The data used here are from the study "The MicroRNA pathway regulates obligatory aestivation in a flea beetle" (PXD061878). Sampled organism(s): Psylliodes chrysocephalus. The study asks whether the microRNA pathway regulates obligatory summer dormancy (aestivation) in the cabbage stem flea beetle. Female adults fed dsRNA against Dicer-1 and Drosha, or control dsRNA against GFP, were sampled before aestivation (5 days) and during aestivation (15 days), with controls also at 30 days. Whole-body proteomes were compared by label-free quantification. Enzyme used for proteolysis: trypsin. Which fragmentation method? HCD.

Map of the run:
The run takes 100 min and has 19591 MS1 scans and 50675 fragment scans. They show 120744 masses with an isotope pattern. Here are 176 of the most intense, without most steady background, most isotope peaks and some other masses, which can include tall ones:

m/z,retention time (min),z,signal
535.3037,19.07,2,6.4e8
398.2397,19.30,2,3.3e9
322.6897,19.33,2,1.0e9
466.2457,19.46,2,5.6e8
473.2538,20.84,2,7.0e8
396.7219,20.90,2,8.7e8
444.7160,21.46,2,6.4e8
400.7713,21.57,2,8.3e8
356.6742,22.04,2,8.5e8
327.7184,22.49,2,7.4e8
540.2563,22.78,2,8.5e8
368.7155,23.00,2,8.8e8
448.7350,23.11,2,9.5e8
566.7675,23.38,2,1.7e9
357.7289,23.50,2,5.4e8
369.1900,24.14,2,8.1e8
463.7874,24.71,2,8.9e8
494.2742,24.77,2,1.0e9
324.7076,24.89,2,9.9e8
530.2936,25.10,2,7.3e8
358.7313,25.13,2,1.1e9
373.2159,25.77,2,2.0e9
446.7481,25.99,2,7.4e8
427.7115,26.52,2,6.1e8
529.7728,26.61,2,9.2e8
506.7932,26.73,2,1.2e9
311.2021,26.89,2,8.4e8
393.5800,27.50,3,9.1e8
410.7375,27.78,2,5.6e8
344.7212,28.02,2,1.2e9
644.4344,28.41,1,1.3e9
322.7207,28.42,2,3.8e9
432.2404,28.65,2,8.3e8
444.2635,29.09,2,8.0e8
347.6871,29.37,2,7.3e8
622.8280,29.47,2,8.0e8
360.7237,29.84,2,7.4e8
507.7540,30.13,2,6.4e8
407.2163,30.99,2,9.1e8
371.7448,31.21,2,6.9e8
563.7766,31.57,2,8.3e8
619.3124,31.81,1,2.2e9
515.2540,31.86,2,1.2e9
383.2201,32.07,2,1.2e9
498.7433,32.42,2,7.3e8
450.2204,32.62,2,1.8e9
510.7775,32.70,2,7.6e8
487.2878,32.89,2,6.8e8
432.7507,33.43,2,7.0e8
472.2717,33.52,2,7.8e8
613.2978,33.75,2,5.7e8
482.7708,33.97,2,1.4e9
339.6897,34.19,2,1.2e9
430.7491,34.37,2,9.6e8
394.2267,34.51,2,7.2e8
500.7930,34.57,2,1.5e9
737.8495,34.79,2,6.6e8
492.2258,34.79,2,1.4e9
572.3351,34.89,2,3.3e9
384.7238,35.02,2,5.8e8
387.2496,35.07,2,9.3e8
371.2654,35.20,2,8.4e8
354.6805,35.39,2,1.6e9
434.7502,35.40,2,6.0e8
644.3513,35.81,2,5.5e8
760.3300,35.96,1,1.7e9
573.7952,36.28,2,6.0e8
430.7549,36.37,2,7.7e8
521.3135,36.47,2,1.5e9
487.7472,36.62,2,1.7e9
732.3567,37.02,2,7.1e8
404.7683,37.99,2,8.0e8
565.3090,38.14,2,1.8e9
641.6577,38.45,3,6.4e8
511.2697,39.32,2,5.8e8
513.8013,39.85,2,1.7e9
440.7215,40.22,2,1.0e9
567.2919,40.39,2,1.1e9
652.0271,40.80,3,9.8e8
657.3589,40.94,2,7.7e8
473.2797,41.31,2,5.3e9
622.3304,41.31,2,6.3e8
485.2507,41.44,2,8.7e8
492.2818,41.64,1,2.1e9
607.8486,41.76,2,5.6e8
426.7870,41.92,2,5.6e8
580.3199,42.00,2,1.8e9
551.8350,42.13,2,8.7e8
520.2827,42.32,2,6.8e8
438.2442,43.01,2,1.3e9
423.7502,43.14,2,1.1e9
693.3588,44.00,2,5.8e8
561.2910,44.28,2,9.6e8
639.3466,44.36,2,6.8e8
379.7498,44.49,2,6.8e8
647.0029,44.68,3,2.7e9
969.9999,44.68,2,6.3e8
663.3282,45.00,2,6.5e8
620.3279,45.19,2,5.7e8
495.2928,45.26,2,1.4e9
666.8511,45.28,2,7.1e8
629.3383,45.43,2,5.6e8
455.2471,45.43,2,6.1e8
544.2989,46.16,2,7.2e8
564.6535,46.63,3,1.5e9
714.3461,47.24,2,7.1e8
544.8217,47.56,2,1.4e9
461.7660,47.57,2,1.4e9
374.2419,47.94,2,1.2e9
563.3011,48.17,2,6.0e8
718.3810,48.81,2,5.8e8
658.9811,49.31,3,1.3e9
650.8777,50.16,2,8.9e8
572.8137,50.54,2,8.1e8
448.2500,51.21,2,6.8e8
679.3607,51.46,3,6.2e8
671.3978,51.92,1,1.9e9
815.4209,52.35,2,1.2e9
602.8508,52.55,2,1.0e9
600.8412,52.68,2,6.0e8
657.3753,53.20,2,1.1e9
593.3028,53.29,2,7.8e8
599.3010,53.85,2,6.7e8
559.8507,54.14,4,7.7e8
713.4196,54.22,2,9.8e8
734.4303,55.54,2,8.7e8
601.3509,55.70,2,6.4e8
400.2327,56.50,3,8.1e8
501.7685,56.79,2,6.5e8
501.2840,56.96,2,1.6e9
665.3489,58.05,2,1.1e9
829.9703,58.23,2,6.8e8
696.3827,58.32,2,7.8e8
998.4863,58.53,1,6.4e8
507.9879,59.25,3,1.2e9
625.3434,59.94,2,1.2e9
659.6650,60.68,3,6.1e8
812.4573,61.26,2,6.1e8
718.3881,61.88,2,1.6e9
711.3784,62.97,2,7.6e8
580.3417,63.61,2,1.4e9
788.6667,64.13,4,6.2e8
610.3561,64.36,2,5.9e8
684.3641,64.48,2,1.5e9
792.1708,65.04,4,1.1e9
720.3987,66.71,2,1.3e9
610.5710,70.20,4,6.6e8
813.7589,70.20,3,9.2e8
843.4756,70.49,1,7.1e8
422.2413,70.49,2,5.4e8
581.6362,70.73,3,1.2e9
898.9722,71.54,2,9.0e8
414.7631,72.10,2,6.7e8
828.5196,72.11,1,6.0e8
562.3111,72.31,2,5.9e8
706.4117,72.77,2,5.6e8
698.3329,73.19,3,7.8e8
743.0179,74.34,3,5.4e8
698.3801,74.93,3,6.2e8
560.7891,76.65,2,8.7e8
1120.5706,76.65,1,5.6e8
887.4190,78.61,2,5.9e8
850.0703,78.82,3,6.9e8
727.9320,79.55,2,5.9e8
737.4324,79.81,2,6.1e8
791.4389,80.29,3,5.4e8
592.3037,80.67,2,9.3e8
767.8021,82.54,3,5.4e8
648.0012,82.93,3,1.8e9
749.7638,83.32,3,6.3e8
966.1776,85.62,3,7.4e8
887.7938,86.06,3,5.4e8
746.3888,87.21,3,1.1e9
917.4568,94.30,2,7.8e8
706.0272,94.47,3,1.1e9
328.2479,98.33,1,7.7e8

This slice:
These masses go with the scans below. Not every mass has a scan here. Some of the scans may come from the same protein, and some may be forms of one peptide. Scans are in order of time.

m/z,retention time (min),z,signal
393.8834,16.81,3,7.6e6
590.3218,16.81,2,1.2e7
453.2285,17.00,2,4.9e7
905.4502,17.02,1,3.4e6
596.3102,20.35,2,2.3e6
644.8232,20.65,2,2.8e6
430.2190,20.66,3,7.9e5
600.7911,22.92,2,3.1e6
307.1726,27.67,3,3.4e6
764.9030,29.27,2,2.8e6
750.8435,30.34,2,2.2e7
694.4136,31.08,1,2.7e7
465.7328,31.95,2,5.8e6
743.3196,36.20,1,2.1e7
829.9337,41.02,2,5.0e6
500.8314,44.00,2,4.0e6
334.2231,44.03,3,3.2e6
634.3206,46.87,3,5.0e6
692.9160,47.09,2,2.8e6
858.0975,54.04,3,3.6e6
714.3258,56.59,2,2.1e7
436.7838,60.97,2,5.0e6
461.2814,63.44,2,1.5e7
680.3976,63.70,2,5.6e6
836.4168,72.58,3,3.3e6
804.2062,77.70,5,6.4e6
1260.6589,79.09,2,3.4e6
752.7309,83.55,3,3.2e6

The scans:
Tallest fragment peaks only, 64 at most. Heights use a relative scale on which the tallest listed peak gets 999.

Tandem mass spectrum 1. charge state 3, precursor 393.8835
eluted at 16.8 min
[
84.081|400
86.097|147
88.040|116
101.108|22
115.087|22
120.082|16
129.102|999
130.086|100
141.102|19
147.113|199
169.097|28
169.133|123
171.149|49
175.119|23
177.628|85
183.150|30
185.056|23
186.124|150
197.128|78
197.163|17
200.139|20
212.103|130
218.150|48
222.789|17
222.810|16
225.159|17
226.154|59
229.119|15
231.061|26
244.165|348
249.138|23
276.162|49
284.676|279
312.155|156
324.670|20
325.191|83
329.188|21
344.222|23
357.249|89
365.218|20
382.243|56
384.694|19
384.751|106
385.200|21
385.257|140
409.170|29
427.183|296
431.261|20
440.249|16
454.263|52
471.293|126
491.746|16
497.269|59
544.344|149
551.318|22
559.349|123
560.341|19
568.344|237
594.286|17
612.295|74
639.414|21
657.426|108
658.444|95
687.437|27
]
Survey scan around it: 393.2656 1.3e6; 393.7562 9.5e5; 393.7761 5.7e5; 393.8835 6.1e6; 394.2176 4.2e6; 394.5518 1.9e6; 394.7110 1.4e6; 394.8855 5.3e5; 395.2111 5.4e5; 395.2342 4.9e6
Fragment ions:
m/z 84.081: immonium K-NH3
m/z 86.097: immonium L/I
m/z 88.040: immonium D
m/z 101.108: immonium K
m/z 129.102: y1-H2O
m/z 130.086: y1-NH3
m/z 147.113: y1
m/z 169.097: b2-NH3
m/z 186.124: b2
m/z 226.154: y2-H2O
m/z 244.165: y2
m/z 249.138: b5 2+
m/z 276.162: y5-NH3 2+
m/z 284.676: y5 2+
m/z 312.155: int PVD
m/z 357.249: y3
m/z 365.218: b4-NH3
m/z 382.243: b4
m/z 427.183: int PVDD
m/z 440.249: int KPVD
m/z 454.263: y4-NH3
m/z 471.293: y4
m/z 497.269: b5
m/z 551.318: y5-NH3
m/z 568.344: y5
m/z 594.286: b6-H2O
m/z 612.295: b6
Peptide call: GKPVDDPNLPK
Estimated confidence: 99%
Next best: nothing close
Protein: Uncharacterized protein (PSYICH_LOCUS9930, A0A9P0CXQ2)

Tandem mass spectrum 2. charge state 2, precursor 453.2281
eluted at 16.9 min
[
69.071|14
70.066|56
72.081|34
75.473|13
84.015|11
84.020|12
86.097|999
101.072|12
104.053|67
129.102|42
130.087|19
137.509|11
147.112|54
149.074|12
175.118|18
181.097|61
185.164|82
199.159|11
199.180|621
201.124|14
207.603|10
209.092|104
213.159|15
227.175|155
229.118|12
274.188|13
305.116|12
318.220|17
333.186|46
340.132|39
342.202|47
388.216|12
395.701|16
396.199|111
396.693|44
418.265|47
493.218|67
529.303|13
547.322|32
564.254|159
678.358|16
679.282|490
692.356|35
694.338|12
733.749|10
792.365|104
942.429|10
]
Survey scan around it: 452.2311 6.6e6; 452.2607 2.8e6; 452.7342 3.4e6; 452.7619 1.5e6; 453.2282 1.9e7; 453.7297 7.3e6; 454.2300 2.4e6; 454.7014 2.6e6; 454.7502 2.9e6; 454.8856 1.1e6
Fragment ions:
m/z 86.097: immonium L/I
m/z 175.118: y1
m/z 199.180: a2
m/z 201.124: int LD-CO
m/z 227.175: b2
m/z 229.118: int LD
m/z 333.186: y3
m/z 342.202: b3
m/z 493.218: y4
m/z 564.254: y5
m/z 679.282: y6
m/z 792.365: y7
Peptide call: ILDAC[Carbamidomethyl]GTR
Estimated confidence: 99%
Next best: nothing close
Protein: Uncharacterized protein (PSYICH_LOCUS9930, A0A9P0CXQ2)

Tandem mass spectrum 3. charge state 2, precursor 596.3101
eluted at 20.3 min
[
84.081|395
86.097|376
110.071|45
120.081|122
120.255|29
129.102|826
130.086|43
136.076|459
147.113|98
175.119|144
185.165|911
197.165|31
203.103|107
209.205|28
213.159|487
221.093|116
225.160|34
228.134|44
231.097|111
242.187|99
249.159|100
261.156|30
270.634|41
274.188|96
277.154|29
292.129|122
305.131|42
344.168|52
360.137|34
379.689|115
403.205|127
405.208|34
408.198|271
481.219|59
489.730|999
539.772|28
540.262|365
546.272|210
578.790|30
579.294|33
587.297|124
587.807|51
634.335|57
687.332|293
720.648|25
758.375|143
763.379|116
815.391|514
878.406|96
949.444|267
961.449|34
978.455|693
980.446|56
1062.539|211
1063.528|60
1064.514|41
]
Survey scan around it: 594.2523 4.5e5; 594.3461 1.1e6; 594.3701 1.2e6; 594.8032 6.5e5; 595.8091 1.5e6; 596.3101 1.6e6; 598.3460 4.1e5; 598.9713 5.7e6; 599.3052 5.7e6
Fragment ions:
m/z 84.081: immonium K-NH3
m/z 86.097: immonium L/I
m/z 175.119: y1
m/z 225.160: b2-NH3
m/z 242.187: b2
m/z 587.297: precursor-NH3 2+
m/z 634.335: y6
m/z 763.379: y7
m/z 878.406: y8
m/z 949.444: y9
Peptide call: KLADEMTVGAR via the M+1 peak
Estimated confidence: 90%
Next best: nothing close
Protein: CAP-Gly domain-containing protein (PSYICH_LOCUS4911, A0A9P0CQ96)

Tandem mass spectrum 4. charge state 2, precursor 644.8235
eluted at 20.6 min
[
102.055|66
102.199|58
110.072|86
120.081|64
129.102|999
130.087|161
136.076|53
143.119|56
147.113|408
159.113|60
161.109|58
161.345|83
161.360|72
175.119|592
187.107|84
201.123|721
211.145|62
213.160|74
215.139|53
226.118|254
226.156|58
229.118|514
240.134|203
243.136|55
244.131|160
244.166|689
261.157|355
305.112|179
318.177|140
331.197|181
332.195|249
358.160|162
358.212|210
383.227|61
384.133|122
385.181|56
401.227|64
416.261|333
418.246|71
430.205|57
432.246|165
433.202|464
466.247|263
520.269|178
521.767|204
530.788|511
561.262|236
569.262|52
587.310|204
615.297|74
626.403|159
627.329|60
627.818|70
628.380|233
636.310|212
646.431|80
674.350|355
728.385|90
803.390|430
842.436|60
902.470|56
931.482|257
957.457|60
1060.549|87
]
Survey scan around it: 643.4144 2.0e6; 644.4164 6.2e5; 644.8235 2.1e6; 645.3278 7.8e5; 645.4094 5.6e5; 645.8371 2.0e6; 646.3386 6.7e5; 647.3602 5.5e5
Fragment ions:
m/z 102.055: immonium E
m/z 129.102: y1-H2O
m/z 130.087: y1-NH3
m/z 147.113: y1
m/z 201.123: a2
m/z 215.139: int LE-CO
m/z 229.118: b2
m/z 243.136: int LE
m/z 244.131: y2-NH3
m/z 261.157: y2
m/z 332.195: y3
m/z 358.160: b3
m/z 466.247: y8 2+
m/z 521.767: y9-H2O 2+
m/z 561.262: y5
m/z 587.310: y10 2+
m/z 615.297: b5
m/z 636.310: precursor-NH3 2+
m/z 674.350: y6
m/z 728.385: b6
m/z 803.390: y7
m/z 842.436: b7
m/z 931.482: y8
m/z 957.457: b8
Peptide call: DLEKEINDANK
Estimated confidence: 99%
Next best: nothing close
Protein: Uncharacterized protein (PSYICH_LOCUS9930, A0A9P0CXQ2)

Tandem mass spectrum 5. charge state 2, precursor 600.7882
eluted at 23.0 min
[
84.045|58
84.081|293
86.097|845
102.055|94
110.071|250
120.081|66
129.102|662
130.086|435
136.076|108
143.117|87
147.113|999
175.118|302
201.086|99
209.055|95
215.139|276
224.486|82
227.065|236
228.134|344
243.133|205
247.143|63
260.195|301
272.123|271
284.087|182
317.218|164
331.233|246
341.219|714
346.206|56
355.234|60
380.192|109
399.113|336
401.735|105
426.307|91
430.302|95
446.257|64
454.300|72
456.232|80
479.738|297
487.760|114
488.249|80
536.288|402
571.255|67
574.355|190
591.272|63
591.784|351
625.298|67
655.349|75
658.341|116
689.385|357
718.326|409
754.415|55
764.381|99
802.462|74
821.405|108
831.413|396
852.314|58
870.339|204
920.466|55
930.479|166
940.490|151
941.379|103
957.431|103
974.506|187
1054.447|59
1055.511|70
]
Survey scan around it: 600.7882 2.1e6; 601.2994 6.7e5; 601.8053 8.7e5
Fragment ions:
m/z 84.045: immonium E-H2O
m/z 84.081: immonium K-NH3
m/z 86.097: immonium L/I
m/z 102.055: a1
m/z 129.102: y1-H2O
m/z 130.086: y1-NH3
m/z 147.113: y1
m/z 209.055: b2-H2O
m/z 227.065: b2
m/z 260.195: y2
m/z 284.087: b3
m/z 331.233: y3
m/z 399.113: b4
m/z 401.735: y7 2+
m/z 446.257: y4
m/z 487.760: y9 2+
m/z 574.355: y5
m/z 591.784: precursor-H2O 2+
m/z 689.385: y6
m/z 802.462: y7
m/z 870.339: b8
m/z 941.379: b9
m/z 974.506: y9
Peptide call: EN[Ammonia-loss]GDIDKDALK
Estimated confidence: 75%
Next best: something unlisted (confidence 25%)
Protein: Uncharacterized protein (PSYICH_LOCUS9930, A0A9P0CXQ2), if the peptide is right

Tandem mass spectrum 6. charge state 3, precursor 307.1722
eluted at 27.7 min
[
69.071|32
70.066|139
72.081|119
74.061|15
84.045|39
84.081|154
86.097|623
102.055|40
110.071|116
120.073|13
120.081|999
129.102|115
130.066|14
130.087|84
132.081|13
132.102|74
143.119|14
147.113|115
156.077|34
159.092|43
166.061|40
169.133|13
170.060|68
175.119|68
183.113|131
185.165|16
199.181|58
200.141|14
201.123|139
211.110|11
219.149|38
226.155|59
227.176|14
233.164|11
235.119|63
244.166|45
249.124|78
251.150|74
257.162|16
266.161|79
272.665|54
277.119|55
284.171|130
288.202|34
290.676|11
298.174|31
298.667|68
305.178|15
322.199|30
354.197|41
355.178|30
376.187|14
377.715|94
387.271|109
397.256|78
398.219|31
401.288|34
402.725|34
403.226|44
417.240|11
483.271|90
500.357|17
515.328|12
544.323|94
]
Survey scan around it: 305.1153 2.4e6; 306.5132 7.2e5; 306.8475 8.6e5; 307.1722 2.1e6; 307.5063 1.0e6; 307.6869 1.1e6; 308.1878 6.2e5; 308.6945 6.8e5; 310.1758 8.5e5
Fragment ions:
m/z 72.081: immonium V
m/z 74.061: y1 2+
m/z 84.045: immonium E-H2O
m/z 84.081: immonium K-NH3
m/z 86.097: immonium L/I
m/z 102.055: immonium E
m/z 110.071: immonium H
m/z 120.081: immonium F
m/z 129.102: y1-H2O
m/z 130.087: y1-NH3
m/z 147.113: y1
m/z 249.124: a2
m/z 251.150: int IH
m/z 266.161: y2-H2O
m/z 272.665: y4 2+
m/z 277.119: b2
m/z 284.171: y2
m/z 322.199: y5 2+
m/z 376.187: b3
m/z 377.715: y6-H2O 2+
m/z 397.256: y3
m/z 398.219: int FIH
m/z 544.323: y4
Peptide call: FEVFIHK
Estimated confidence: 99%
Next best: nothing close
Protein: Ras-related GTP-binding protein C (PSYICH_LOCUS13598, A0A9P0GF08)

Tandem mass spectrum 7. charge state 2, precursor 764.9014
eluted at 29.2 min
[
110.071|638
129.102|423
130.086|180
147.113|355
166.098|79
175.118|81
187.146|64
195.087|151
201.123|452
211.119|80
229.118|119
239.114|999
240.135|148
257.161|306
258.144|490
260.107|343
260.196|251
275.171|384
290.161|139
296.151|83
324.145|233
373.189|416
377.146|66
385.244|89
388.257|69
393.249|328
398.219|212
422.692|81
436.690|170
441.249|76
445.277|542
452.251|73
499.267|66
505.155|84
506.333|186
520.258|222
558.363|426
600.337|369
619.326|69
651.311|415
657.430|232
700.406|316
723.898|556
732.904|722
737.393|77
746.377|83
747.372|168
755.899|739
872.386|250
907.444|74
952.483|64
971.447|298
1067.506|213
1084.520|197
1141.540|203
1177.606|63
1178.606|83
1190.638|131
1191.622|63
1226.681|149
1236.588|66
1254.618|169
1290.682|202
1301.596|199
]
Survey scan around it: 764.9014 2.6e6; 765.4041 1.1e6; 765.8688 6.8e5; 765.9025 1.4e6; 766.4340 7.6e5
Fragment ions:
m/z 110.071: immonium H
m/z 129.102: y1-H2O
m/z 130.086: y1-NH3
m/z 147.113: y1
m/z 211.119: a2
m/z 239.114: b2
m/z 257.161: y2-H2O
m/z 258.144: y2-NH3
m/z 275.171: y2
m/z 388.257: y3
m/z 436.690: b7 2+
m/z 445.277: y4
m/z 558.363: y5
m/z 657.430: y6
m/z 732.904: precursor-CH4SO 2+
m/z 755.899: precursor-H2O 2+
m/z 872.386: b7
m/z 907.444: b8-CH4SO
m/z 971.447: b8
m/z 1067.506: b9-NH3
m/z 1084.520: b9
m/z 1141.540: b10
m/z 1177.606: y10
m/z 1178.606: y10 13C
m/z 1190.638: b11-CH4SO
m/z 1254.618: b11
m/z 1290.682: y11
Peptide call: HTLC[Carbamidomethyl]M[Oxidation]NVVLGIQK
Estimated confidence: 99%
Next best: nothing close
Protein: Uncharacterized protein (PSYICH_LOCUS9930, A0A9P0CXQ2)

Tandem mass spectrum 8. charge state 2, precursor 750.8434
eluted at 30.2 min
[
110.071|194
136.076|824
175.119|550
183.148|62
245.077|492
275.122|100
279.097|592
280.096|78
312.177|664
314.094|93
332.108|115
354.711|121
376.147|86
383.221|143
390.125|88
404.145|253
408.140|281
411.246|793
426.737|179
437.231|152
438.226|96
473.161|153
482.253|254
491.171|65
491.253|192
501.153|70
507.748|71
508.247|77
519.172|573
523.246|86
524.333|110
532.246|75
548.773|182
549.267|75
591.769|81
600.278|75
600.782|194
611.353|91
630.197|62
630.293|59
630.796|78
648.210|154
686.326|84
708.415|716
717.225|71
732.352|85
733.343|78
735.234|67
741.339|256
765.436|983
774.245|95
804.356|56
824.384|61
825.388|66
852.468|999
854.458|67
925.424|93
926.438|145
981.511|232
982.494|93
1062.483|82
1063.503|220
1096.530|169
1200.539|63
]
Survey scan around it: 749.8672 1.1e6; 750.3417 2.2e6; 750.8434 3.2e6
Fragment ions: nothing assigned
Peptide call: unidentified

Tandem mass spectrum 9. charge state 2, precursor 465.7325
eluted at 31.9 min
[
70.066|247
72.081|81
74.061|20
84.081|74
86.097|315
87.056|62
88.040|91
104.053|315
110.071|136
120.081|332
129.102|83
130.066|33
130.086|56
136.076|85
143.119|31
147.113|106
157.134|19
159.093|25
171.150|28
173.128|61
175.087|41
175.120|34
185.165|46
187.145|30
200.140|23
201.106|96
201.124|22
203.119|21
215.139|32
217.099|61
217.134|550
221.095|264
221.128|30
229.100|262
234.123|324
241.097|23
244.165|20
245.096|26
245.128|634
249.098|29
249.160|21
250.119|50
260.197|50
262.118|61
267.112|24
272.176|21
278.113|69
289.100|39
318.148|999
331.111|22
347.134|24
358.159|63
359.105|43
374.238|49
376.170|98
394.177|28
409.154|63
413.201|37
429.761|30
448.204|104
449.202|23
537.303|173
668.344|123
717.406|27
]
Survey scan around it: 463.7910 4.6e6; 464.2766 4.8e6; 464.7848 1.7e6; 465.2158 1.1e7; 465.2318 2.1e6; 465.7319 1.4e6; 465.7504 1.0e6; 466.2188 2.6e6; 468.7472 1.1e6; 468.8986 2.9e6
Fragment ions:
m/z 84.081: immonium K-NH3
m/z 86.097: immonium L/I
m/z 87.056: a1
m/z 104.053: immonium M
m/z 120.081: immonium F
m/z 129.102: y1-H2O
m/z 130.086: y1-NH3
m/z 136.076: immonium Y
m/z 147.113: y1
m/z 234.123: a2
m/z 260.197: y2
m/z 262.118: b2
m/z 374.238: y3
m/z 409.154: int MYN
m/z 537.303: y4
m/z 668.344: y5
Peptide call: NFMYNLK via the M+1 peak
Estimated confidence: 80%
Next best: something unlisted (confidence 20%)
Protein: Uncharacterized protein (PSYICH_LOCUS15625, A0A9P0DFN3), if the peptide is right

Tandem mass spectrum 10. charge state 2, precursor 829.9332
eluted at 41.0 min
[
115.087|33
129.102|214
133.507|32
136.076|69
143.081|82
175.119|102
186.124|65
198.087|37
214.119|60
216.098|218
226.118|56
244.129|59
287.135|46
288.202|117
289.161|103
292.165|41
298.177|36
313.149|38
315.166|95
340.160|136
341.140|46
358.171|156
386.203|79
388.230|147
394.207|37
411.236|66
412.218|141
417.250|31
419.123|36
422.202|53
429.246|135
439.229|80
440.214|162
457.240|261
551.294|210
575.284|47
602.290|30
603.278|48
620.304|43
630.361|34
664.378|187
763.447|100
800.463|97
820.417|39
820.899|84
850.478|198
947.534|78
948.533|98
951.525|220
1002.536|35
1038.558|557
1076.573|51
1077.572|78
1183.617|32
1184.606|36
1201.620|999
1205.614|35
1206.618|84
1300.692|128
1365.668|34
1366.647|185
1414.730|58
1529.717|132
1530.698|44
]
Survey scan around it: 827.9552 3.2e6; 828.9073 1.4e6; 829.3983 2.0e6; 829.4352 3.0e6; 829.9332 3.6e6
Fragment ions:
m/z 115.087: a2
m/z 136.076: immonium Y
m/z 143.081: b2
m/z 175.119: y1
m/z 186.124: int NV-CO
m/z 198.087: int TN-H2O
m/z 214.119: int NV
m/z 216.098: int TN
m/z 226.118: b3-H2O
m/z 244.129: b3
m/z 287.135: int ATN
m/z 289.161: y2
m/z 315.166: int TNV
m/z 340.160: b4-H2O
m/z 358.171: b4
m/z 386.203: int ATNV
m/z 388.230: y3
m/z 429.246: a5
m/z 439.229: b5-H2O
m/z 440.214: b5-NH3
m/z 457.240: b5
m/z 551.294: y4
m/z 602.290: b6-H2O
m/z 603.278: b6-NH3
m/z 620.304: b6
m/z 664.378: y5
m/z 763.447: y6
m/z 850.478: y7
m/z 951.525: y8
m/z 1038.558: y9
m/z 1183.617: y10-H2O
m/z 1201.620: y10
m/z 1300.692: y11
m/z 1414.730: y12
Peptide call: AATNVYSTSVLYVNR via the M+1 peak
Estimated confidence: 99%
Next best: nothing close
Protein: Uncharacterized protein (PSYICH_LOCUS15625, A0A9P0DFN3)

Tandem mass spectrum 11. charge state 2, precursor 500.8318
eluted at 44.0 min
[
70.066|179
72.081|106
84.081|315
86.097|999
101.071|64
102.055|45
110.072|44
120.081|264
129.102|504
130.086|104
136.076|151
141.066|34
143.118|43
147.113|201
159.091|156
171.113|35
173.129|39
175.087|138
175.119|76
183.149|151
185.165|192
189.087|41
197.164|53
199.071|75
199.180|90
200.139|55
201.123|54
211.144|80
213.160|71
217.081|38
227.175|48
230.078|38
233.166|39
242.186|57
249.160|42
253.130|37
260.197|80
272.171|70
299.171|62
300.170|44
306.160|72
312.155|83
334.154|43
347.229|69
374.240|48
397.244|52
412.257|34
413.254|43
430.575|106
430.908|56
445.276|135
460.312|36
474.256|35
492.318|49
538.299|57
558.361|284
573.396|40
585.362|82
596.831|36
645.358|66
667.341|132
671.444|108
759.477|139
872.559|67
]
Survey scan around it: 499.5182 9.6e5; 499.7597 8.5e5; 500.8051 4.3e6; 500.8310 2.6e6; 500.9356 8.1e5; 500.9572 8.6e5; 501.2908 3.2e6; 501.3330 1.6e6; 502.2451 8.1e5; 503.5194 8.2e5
Fragment ions:
m/z 84.081: immonium K-NH3
m/z 86.097: immonium L/I
m/z 129.102: y1-H2O
m/z 130.086: y1-NH3
m/z 147.113: y1
m/z 159.091: immonium W
m/z 242.186: b2
m/z 260.197: y2
m/z 347.229: y3
m/z 413.254: int LWL
m/z 460.312: y4
m/z 492.318: precursor-NH3 2+
m/z 573.396: y5
m/z 759.477: y6
m/z 872.559: y7
Peptide call: KLWLISLK
Estimated confidence: 99%
Next best: nothing close
Protein: Retinol dehydrogenase 11 (PSYICH_LOCUS10804, A0A9P0CYP2)
Likely interfering peptide: TIDLIAINK, charge 2, m/z 500.81; its peaks: y3 374.240, y4 445.276, y5 558.361, y6 671.444

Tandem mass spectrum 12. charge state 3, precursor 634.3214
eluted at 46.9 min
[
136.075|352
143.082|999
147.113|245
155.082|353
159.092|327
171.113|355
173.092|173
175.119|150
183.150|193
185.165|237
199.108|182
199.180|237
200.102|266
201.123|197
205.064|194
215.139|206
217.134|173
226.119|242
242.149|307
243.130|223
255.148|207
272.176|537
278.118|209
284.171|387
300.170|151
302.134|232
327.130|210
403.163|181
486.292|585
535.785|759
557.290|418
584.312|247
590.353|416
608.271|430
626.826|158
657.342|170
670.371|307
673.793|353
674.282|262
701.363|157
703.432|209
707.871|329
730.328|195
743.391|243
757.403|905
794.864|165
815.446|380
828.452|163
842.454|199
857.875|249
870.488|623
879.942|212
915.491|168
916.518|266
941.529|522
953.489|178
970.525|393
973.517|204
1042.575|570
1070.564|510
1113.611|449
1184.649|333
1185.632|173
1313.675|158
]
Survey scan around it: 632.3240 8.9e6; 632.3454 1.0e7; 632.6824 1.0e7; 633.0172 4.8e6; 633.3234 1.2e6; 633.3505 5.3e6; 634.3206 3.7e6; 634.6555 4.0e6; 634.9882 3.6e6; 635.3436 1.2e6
Fragment ions:
m/z 143.082: b2
m/z 147.113: y1
m/z 200.102: b3
m/z 284.171: y2
m/z 302.134: int ATE
m/z 557.290: y4
m/z 584.312: y11-NH3 2+
m/z 657.342: y12 2+
m/z 670.371: y5
m/z 707.871: y13 2+
m/z 743.391: y14 2+
m/z 757.403: y6
m/z 870.488: y7
m/z 879.942: y17 2+
m/z 941.529: y8
m/z 1042.575: y9
m/z 1113.611: y10
m/z 1184.649: y11
m/z 1313.675: y12
Peptide call: AAGN[Deamidated]TATEAATALSIC[Carbamidomethyl]LHK
Estimated confidence: 90%
Next best: nothing close
Protein: Uncharacterized protein (PSYICH_LOCUS9930, A0A9P0CXQ2)

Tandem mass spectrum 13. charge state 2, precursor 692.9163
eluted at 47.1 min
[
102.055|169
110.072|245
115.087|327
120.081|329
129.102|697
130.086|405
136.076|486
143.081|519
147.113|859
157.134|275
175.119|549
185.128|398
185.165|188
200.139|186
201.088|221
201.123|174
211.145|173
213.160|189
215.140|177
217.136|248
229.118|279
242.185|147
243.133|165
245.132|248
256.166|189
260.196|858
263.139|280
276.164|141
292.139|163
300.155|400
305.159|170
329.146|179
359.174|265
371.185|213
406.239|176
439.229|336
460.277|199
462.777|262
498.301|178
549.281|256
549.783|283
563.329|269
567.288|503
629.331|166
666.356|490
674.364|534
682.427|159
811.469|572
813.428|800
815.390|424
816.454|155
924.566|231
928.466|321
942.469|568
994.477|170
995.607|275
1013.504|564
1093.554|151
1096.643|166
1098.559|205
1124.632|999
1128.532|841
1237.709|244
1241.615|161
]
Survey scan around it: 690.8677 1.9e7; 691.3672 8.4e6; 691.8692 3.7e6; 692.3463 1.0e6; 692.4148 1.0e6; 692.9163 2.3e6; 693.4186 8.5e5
Fragment ions: nothing assigned
Peptide call: no peptide assigned
Seems to contain ions of: AALDAEFVQYTR, charge 2, m/z 692.35; its peaks: b2 143.081, y1 175.119, b3 256.166, y2 276.164, y3 439.229, y4 567.288, y5 666.356, y6 813.428, y7 942.469, y8 1013.504, y9 1128.532, y10 1241.615

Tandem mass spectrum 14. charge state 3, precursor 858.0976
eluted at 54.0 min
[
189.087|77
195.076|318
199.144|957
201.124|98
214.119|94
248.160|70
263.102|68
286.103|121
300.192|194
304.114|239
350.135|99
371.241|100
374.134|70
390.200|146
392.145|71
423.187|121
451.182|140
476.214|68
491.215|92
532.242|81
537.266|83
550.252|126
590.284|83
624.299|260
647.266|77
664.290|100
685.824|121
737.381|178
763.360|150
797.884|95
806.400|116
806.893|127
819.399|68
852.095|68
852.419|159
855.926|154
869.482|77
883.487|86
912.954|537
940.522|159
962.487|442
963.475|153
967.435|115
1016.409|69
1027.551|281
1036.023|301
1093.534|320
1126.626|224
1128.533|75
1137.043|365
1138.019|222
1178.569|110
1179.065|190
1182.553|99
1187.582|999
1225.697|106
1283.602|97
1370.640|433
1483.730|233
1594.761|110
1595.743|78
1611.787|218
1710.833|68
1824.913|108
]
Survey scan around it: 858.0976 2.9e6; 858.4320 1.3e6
Fragment ions:
m/z 189.087: int TS
m/z 199.144: b2
m/z 201.124: int VT
m/z 214.119: int VN
m/z 263.102: int DF
m/z 286.103: int TSD-H2O
m/z 300.192: b3
m/z 304.114: int TSD
m/z 350.135: int SDF
m/z 390.200: y3
m/z 451.182: int TSDF
m/z 476.214: int DFVN
m/z 537.266: y4
m/z 624.299: y5
m/z 685.824: y12 2+
m/z 737.381: y6
m/z 797.884: y14-NH3 2+
m/z 806.400: y14 2+
m/z 852.095: precursor-H2O 3+
m/z 852.419: y7
m/z 855.926: y15 2+
m/z 912.954: y16 2+
m/z 962.487: y17 2+
m/z 967.435: y8
m/z 1036.023: y18 2+
m/z 1093.534: y19 2+
m/z 1128.533: y20-NH3 2+
m/z 1137.043: y20 2+
m/z 1178.569: y21-H2O 2+
m/z 1179.065: y21-NH3 2+
m/z 1182.553: y10
m/z 1187.582: y21 2+
m/z 1283.602: y11
m/z 1370.640: y12
m/z 1483.730: y13
m/z 1594.761: y14-NH3
m/z 1611.787: y14
m/z 1710.833: y15
m/z 1824.913: y16
Peptide call: VVTSDFVNVQISTSKDDISFNEK
Estimated confidence: 99%
Next best: nothing close
Protein: CAP-Gly domain-containing protein (PSYICH_LOCUS4911, A0A9P0CQ96)

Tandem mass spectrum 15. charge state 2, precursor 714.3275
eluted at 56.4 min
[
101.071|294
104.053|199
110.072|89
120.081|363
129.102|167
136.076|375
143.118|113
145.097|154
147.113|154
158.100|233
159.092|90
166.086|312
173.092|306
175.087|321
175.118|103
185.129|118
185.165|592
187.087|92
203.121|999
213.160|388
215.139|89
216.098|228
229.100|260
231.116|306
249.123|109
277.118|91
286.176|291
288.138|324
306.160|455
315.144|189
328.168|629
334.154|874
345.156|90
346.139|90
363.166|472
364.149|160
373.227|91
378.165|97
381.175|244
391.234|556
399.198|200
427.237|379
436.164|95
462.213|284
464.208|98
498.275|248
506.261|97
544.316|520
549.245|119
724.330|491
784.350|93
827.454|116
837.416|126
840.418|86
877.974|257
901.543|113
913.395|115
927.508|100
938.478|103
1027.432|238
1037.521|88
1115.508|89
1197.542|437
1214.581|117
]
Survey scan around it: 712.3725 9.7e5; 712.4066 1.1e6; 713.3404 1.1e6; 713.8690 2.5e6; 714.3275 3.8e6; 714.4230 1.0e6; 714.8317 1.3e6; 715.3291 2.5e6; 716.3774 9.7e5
Fragment ions:
m/z 104.053: immonium M
m/z 120.081: immonium F
m/z 129.102: y1-H2O
m/z 136.076: immonium Y
m/z 147.113: y1
m/z 203.121: a2
m/z 231.116: b2
m/z 288.138: b3
m/z 391.234: y3
m/z 506.261: y4
m/z 784.350: y6
m/z 913.395: y7
m/z 1027.432: y8
m/z 1197.542: y10
Peptide call: MVGLNEDYDPFK
Estimated confidence: 99%
Next best: nothing close
Protein: Retinol dehydrogenase 11 (PSYICH_LOCUS10804, A0A9P0CYP2)

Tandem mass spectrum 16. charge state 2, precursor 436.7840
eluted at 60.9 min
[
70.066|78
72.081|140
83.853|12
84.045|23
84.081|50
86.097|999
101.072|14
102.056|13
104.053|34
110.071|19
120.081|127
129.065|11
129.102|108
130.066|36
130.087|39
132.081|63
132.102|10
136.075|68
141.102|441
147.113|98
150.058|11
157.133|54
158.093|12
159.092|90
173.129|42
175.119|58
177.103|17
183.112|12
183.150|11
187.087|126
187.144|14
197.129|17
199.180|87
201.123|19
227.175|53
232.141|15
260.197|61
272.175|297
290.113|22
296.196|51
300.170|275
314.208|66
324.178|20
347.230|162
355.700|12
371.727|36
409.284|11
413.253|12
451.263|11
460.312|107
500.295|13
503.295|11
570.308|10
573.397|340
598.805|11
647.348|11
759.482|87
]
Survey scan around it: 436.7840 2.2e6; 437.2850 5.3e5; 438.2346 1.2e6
Relative to scan 11, the neutral mass is about 128.10 Da lighter. Recurring here: that scan's y1, y2, y3, y4, y5 and y6.
Fragment ions:
m/z 84.081: immonium K-NH3
m/z 86.097: immonium L/I
m/z 129.102: y1-H2O
m/z 130.087: y1-NH3
m/z 147.113: y1
m/z 159.092: immonium W
m/z 173.129: int IS-CO
m/z 183.112: int IS-H2O
m/z 199.180: int LI-CO
m/z 201.123: int IS
m/z 227.175: int LI
m/z 260.197: y2
m/z 272.175: a2
m/z 296.196: int LIS-H2O
m/z 300.170: b2
m/z 314.208: int LIS
m/z 347.230: y3
m/z 371.727: y6-NH3 2+
m/z 413.253: b3
m/z 460.312: y4
m/z 573.397: y5
m/z 759.482: y6
Peptide call: LWLISLK
Estimated confidence: 99%
Next best: nothing close
Protein: Retinol dehydrogenase 11 (PSYICH_LOCUS10804, A0A9P0CYP2)

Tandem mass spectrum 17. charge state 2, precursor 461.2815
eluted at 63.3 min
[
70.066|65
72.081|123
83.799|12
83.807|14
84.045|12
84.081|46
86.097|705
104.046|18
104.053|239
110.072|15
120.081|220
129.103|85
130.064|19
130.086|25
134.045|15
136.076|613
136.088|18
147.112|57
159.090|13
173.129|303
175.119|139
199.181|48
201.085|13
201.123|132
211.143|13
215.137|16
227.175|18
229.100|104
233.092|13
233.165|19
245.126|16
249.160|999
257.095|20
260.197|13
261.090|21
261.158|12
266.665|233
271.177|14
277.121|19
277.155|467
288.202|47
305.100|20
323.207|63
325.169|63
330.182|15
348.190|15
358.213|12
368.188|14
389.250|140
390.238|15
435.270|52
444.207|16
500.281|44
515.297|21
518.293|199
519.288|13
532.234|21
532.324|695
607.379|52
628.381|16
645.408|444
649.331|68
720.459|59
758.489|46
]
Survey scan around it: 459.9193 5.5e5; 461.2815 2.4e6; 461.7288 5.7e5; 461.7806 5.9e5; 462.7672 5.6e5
Fragment ions:
m/z 70.066: immonium P
m/z 86.097: immonium L/I
m/z 120.081: immonium F
m/z 136.076: immonium Y
m/z 175.119: y1
m/z 199.181: int IL-CO
m/z 211.143: int LP
m/z 227.175: int IL
m/z 233.165: int FL-CO
m/z 245.126: int PF
m/z 249.160: a2
m/z 261.158: int FL
m/z 266.665: y4 2+
m/z 271.177: y2-NH3
m/z 277.155: b2
m/z 288.202: y2
m/z 323.207: y5 2+
m/z 358.213: int LPF
m/z 390.238: b3
m/z 435.270: y3
m/z 515.297: y4-NH3
m/z 532.324: y4
m/z 628.381: y5-NH3
m/z 645.408: y5
m/z 758.489: y6
Peptide call: YILPFLR
Estimated confidence: 99%
Next best: nothing close
Protein: CRAL-TRIO domain-containing protein (PSYICH_LOCUS2258, A0A9P0G783)

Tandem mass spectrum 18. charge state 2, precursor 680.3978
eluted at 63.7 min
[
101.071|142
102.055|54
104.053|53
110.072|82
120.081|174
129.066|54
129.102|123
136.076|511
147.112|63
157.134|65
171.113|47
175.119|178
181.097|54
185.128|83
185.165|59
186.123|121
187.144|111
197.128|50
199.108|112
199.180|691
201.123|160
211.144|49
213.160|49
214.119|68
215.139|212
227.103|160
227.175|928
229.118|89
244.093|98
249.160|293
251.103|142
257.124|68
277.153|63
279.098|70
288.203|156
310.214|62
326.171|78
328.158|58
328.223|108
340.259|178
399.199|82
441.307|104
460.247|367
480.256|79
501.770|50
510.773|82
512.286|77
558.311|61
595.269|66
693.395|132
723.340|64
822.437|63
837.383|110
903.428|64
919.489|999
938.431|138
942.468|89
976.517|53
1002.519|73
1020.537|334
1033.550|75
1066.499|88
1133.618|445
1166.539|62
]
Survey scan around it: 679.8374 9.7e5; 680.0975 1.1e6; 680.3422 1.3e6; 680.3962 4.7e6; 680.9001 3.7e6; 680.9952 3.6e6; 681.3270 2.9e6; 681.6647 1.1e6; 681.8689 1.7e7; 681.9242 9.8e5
Fragment ions:
m/z 102.055: immonium E
m/z 136.076: immonium Y
m/z 171.113: int TP-CO
m/z 175.119: y1
m/z 181.097: int TP-H2O
m/z 187.144: int LT-CO
m/z 197.128: int LT-H2O
m/z 199.108: int TP
m/z 199.180: a2
m/z 215.139: int LT
m/z 227.103: int PE
m/z 227.175: b2
m/z 249.160: int YI-CO
m/z 277.153: int YI
m/z 288.203: y2
m/z 310.214: int LLT-H2O
m/z 328.223: int LLT
m/z 340.259: b3
m/z 441.307: b4
m/z 460.247: y7 2+
m/z 501.770: y8-H2O 2+
m/z 510.773: y8 2+
m/z 558.311: y9-H2O 2+
m/z 693.395: y5
m/z 822.437: y6
m/z 919.489: y7
m/z 1002.519: y8-H2O
m/z 1020.537: y8
m/z 1133.618: y9
Peptide call: ILLTPEYIELR
Estimated confidence: 99%
Next best: nothing close
Protein: Band 7 domain-containing protein (PSYICH_LOCUS6710, A0A9P0GDT8)

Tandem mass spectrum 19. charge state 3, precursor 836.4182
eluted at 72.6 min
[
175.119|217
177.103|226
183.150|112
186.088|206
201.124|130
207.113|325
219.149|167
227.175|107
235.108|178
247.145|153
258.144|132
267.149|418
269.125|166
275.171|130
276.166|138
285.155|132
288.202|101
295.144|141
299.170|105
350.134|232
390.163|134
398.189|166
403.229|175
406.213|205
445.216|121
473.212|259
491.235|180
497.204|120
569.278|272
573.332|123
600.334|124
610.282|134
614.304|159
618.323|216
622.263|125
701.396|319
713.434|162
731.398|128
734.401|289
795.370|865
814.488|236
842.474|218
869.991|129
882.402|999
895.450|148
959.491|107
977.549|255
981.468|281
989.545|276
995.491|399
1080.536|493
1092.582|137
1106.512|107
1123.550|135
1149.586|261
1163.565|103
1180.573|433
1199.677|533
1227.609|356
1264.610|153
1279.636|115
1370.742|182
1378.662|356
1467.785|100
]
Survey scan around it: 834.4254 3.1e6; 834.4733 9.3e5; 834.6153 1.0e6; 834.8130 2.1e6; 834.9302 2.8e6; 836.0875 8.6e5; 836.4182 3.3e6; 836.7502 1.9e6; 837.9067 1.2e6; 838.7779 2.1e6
Fragment ions:
m/z 186.088: int GQ
m/z 201.124: int LS
m/z 207.113: a2
m/z 219.149: int VF-CO
m/z 235.108: b2
m/z 247.145: int VF
m/z 258.144: y2-NH3
m/z 275.171: y2
m/z 285.155: int VGQ
m/z 299.170: int GQL
m/z 350.134: b3
m/z 390.163: int PEY
m/z 398.189: y6 2+
m/z 406.213: y3
m/z 491.235: b8 2+
m/z 497.204: b4
m/z 569.278: y4
m/z 610.282: b5
m/z 614.304: b10 2+
m/z 795.370: y6
m/z 882.402: y7
m/z 981.468: b8
m/z 995.491: y8
m/z 1080.536: b9
m/z 1106.512: y9-NH3
m/z 1123.550: y9
m/z 1180.573: y10
m/z 1227.609: b10
m/z 1279.636: y11
Peptide call: SFDFLKNEVFVGQLSPEYMQK via the M+1 peak
Estimated confidence: 99%
Next best: nothing close
Protein: Uncharacterized protein (PSYICH_LOCUS15625, A0A9P0DFN3)

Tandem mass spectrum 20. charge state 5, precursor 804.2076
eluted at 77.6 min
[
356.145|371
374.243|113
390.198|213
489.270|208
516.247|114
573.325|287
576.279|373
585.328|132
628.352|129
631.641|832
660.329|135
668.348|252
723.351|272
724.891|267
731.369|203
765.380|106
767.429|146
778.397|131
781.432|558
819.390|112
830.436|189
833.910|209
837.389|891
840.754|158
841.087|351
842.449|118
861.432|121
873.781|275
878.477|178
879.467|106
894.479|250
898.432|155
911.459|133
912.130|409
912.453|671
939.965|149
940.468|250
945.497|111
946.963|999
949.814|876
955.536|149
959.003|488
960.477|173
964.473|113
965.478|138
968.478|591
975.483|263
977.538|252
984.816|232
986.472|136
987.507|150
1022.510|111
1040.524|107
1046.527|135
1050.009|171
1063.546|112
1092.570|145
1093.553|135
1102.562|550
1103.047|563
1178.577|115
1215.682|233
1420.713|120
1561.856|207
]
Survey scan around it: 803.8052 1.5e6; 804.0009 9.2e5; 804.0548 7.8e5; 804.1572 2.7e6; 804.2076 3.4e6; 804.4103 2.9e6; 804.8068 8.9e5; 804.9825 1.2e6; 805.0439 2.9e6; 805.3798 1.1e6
Fragment ions:
m/z 356.145: int PEE
m/z 390.198: y3
m/z 489.270: b9 2+
m/z 576.279: y4
m/z 668.348: b12 2+
m/z 723.351: y5
m/z 724.891: b13 2+
m/z 765.380: b7
m/z 781.432: b14 2+
m/z 819.390: y6-H2O
m/z 837.389: y6
m/z 861.432: b8-NH3
m/z 878.477: b8
m/z 894.479: b16 2+
m/z 911.459: y15 2+
m/z 939.965: y16 2+
m/z 940.468: y16 2+ 13C
m/z 959.003: b17 2+
m/z 968.478: y17 2+
m/z 977.538: b9
m/z 984.816: b27 3+
m/z 1022.510: b28 3+
m/z 1040.524: b18 2+
m/z 1046.527: y27 3+
m/z 1050.009: y18 2+
m/z 1063.546: y8
m/z 1092.570: b10
m/z 1178.577: y9
m/z 1420.713: y11
m/z 1561.856: b14
Peptide call: GLESLHQIVDKDILPEEYGGTDGKLEDLINFWNEK via the M+2 peak
Estimated confidence: 99%
Next best: nothing close
Protein: CRAL-TRIO domain-containing protein (PSYICH_LOCUS2258, A0A9P0G783)

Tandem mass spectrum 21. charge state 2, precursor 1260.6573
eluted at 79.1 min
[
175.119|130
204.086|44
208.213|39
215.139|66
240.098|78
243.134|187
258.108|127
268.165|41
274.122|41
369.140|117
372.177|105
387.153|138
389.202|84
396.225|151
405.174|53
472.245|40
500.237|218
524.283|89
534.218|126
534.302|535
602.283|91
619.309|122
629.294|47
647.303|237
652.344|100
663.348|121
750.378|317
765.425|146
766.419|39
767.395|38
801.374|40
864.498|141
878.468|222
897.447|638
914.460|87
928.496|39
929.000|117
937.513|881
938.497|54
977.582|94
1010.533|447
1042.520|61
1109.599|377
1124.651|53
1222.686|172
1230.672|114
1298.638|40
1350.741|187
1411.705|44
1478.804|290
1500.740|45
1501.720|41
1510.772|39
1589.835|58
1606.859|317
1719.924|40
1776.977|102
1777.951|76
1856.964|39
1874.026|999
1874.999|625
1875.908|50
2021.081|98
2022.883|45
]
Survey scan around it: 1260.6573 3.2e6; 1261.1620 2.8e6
Fragment ions:
m/z 175.119: y1
m/z 215.139: a2
m/z 240.098: int EQ-H2O
m/z 243.134: b2
m/z 258.108: int EQ
m/z 268.165: int PGL
m/z 369.140: int EEQ-H2O
m/z 372.177: b3
m/z 387.153: int EEQ
m/z 396.225: int PGLQ
m/z 405.174: int EQF
m/z 500.237: b4
m/z 524.283: int PGLQQ
m/z 534.218: int EEQF
m/z 534.302: y4
m/z 619.309: a5
m/z 629.294: b5-H2O
m/z 647.303: b5
m/z 652.344: int PGLQQQ
m/z 663.348: y5
m/z 750.378: y6
m/z 801.374: b7
m/z 897.447: y7
m/z 914.460: b8
m/z 928.496: y16-H2O 2+
m/z 929.000: y16-NH3 2+
m/z 937.513: y16 2+
m/z 1010.533: y8
m/z 1042.520: b9
m/z 1109.599: y9
m/z 1222.686: y10
m/z 1298.638: b11
m/z 1350.741: y11
m/z 1411.705: b12
m/z 1478.804: y12
m/z 1510.772: b13
m/z 1589.835: y13-NH3
m/z 1606.859: y13
m/z 1719.924: y14
m/z 1776.977: y15
m/z 1874.026: y16
m/z 2021.081: y17
Peptide call: IEEQFPGLQQQIVIFSEPYVR
Estimated confidence: 99%
Next best: nothing close
Protein: Uncharacterized protein (PSYICH_LOCUS15625, A0A9P0DFN3)

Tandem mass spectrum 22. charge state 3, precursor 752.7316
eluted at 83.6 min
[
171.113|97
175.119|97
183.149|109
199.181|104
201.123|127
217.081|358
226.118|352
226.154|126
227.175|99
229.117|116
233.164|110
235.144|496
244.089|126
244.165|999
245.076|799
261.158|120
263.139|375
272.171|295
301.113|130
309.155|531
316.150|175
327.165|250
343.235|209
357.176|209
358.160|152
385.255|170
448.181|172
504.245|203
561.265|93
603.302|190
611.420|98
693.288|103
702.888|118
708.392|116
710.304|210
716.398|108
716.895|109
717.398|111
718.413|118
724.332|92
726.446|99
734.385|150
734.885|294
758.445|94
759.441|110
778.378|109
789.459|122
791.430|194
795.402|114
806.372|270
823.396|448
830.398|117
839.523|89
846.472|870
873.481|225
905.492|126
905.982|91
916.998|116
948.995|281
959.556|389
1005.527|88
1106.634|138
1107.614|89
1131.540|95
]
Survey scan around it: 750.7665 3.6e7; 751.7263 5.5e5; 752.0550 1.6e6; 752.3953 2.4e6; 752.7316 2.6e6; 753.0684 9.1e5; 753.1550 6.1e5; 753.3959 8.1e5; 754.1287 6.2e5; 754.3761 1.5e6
Fragment ions:
m/z 226.154: y2-H2O
m/z 235.144: a2
m/z 244.165: y2
m/z 263.139: b2
m/z 301.113: int GNE
m/z 309.155: int PQT-H2O
m/z 327.165: int PQT
m/z 343.235: y3
m/z 357.176: int NEI
m/z 448.181: int FGNE
m/z 693.288: b6-NH3
m/z 716.895: y13 2+
m/z 717.398: y13 2+ 13C
m/z 718.413: y6
m/z 795.402: a7
m/z 806.372: b7-NH3
m/z 823.396: b7
m/z 846.472: y8
m/z 959.556: y9
m/z 1106.634: y10
m/z 1131.540: b10-H2O
Peptide call: VYFGNEIPQTFLGADLFVPK via the M+1 peak
Estimated confidence: 99%
Next best: nothing close
Protein: Band 7 domain-containing protein (PSYICH_LOCUS6710, A0A9P0GDT8)

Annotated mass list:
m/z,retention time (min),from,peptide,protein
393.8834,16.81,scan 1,GKPVDDPNLPK,Uncharacterized protein (A0A9P0CXQ2)
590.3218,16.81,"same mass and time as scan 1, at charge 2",GKPVDDPNLPK,Uncharacterized protein (A0A9P0CXQ2)
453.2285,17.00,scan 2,ILDAC[Carbamidomethyl]GTR,Uncharacterized protein (A0A9P0CXQ2)
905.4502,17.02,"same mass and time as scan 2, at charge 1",ILDAC[Carbamidomethyl]GTR,Uncharacterized protein (A0A9P0CXQ2)
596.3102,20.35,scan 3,KLADEMTVGAR via the M+1 peak,CAP-Gly domain-containing protein (A0A9P0CQ96)
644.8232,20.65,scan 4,DLEKEINDANK,Uncharacterized protein (A0A9P0CXQ2)
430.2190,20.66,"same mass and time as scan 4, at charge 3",DLEKEINDANK,Uncharacterized protein (A0A9P0CXQ2)
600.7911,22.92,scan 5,EN[Ammonia-loss]GDIDKDALK (uncertain),"Uncharacterized protein (A0A9P0CXQ2), if the peptide is right"
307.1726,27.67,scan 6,FEVFIHK,Ras-related GTP-binding protein C (A0A9P0GF08)
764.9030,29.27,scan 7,HTLC[Carbamidomethyl]M[Oxidation]NVVLGIQK,Uncharacterized protein (A0A9P0CXQ2)
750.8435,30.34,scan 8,no label,-
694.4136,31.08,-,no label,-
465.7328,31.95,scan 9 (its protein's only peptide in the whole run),NFMYNLK via the M+1 peak (uncertain),"Uncharacterized protein (A0A9P0DFN3), if the peptide is right (rests on one peptide)"
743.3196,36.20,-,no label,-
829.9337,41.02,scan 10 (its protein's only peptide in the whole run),AATNVYSTSVLYVNR via the M+1 peak,Uncharacterized protein (A0A9P0DFN3) (rests on one peptide)
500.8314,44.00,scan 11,KLWLISLK,Retinol dehydrogenase 11 (A0A9P0CYP2)
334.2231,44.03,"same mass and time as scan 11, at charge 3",KLWLISLK,Retinol dehydrogenase 11 (A0A9P0CYP2)
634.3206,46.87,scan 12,AAGN[Deamidated]TATEAATALSIC[Carbamidomethyl]LHK,Uncharacterized protein (A0A9P0CXQ2)
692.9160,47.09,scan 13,no label,-
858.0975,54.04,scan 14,VVTSDFVNVQISTSKDDISFNEK,CAP-Gly domain-containing protein (A0A9P0CQ96)
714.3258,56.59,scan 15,MVGLNEDYDPFK,Retinol dehydrogenase 11 (A0A9P0CYP2)
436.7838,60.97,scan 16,LWLISLK,Retinol dehydrogenase 11 (A0A9P0CYP2)
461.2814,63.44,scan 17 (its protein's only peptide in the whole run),YILPFLR,CRAL-TRIO domain-containing protein (A0A9P0G783) (rests on one peptide)
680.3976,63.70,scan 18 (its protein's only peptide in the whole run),ILLTPEYIELR,Band 7 domain-containing protein (A0A9P0GDT8) (rests on one peptide)
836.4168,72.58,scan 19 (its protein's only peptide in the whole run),SFDFLKNEVFVGQLSPEYMQK via the M+1 peak,Uncharacterized protein (A0A9P0DFN3) (rests on one peptide)
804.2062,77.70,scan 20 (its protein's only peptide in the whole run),GLESLHQIVDKDILPEEYGGTDGKLEDLINFWNEK via the M+2 peak,CRAL-TRIO domain-containing protein (A0A9P0G783) (rests on one peptide)
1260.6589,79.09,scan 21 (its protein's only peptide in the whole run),IEEQFPGLQQQIVIFSEPYVR,Uncharacterized protein (A0A9P0DFN3) (rests on one peptide)
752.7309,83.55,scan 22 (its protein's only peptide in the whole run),VYFGNEIPQTFLGADLFVPK via the M+1 peak,Band 7 domain-containing protein (A0A9P0GDT8) (rests on one peptide)

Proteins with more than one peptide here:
- Scans 1, 2, 4, 7 and 12: 5 peptides of Uncharacterized protein (PSYICH_LOCUS9930, A0A9P0CXQ2). These scans cover residues 50-73, 86-96 and 100-126 of its 145 residues. Scan 5 may belong here too.
- Scans 3 and 14: 2 peptides of CAP-Gly domain-containing protein (PSYICH_LOCUS4911, A0A9P0CQ96). These scans cover residues 6-28 and 151-161 of its 242 residues.
- Scans 10, 19 and 21: 3 peptides of Uncharacterized protein (PSYICH_LOCUS15625, A0A9P0DFN3). These scans cover residues 88-108 and 153-188 of its 217 residues. Scan 9 may belong here too.
- Scans 11, 15 and 16: 3 peptides of Retinol dehydrogenase 11 (PSYICH_LOCUS10804, A0A9P0CYP2). These scans cover residues 289-308 of its 313 residues.
- Scans 17 and 20: 2 peptides of CRAL-TRIO domain-containing protein (PSYICH_LOCUS2258, A0A9P0G783). These scans cover residues 54-60 and 233-267 of its 284 residues.
- Scans 18 and 22: 2 peptides of Band 7 domain-containing protein (PSYICH_LOCUS6710, A0A9P0GDT8). These scans cover residues 279-289 and 300-319 of its 328 residues.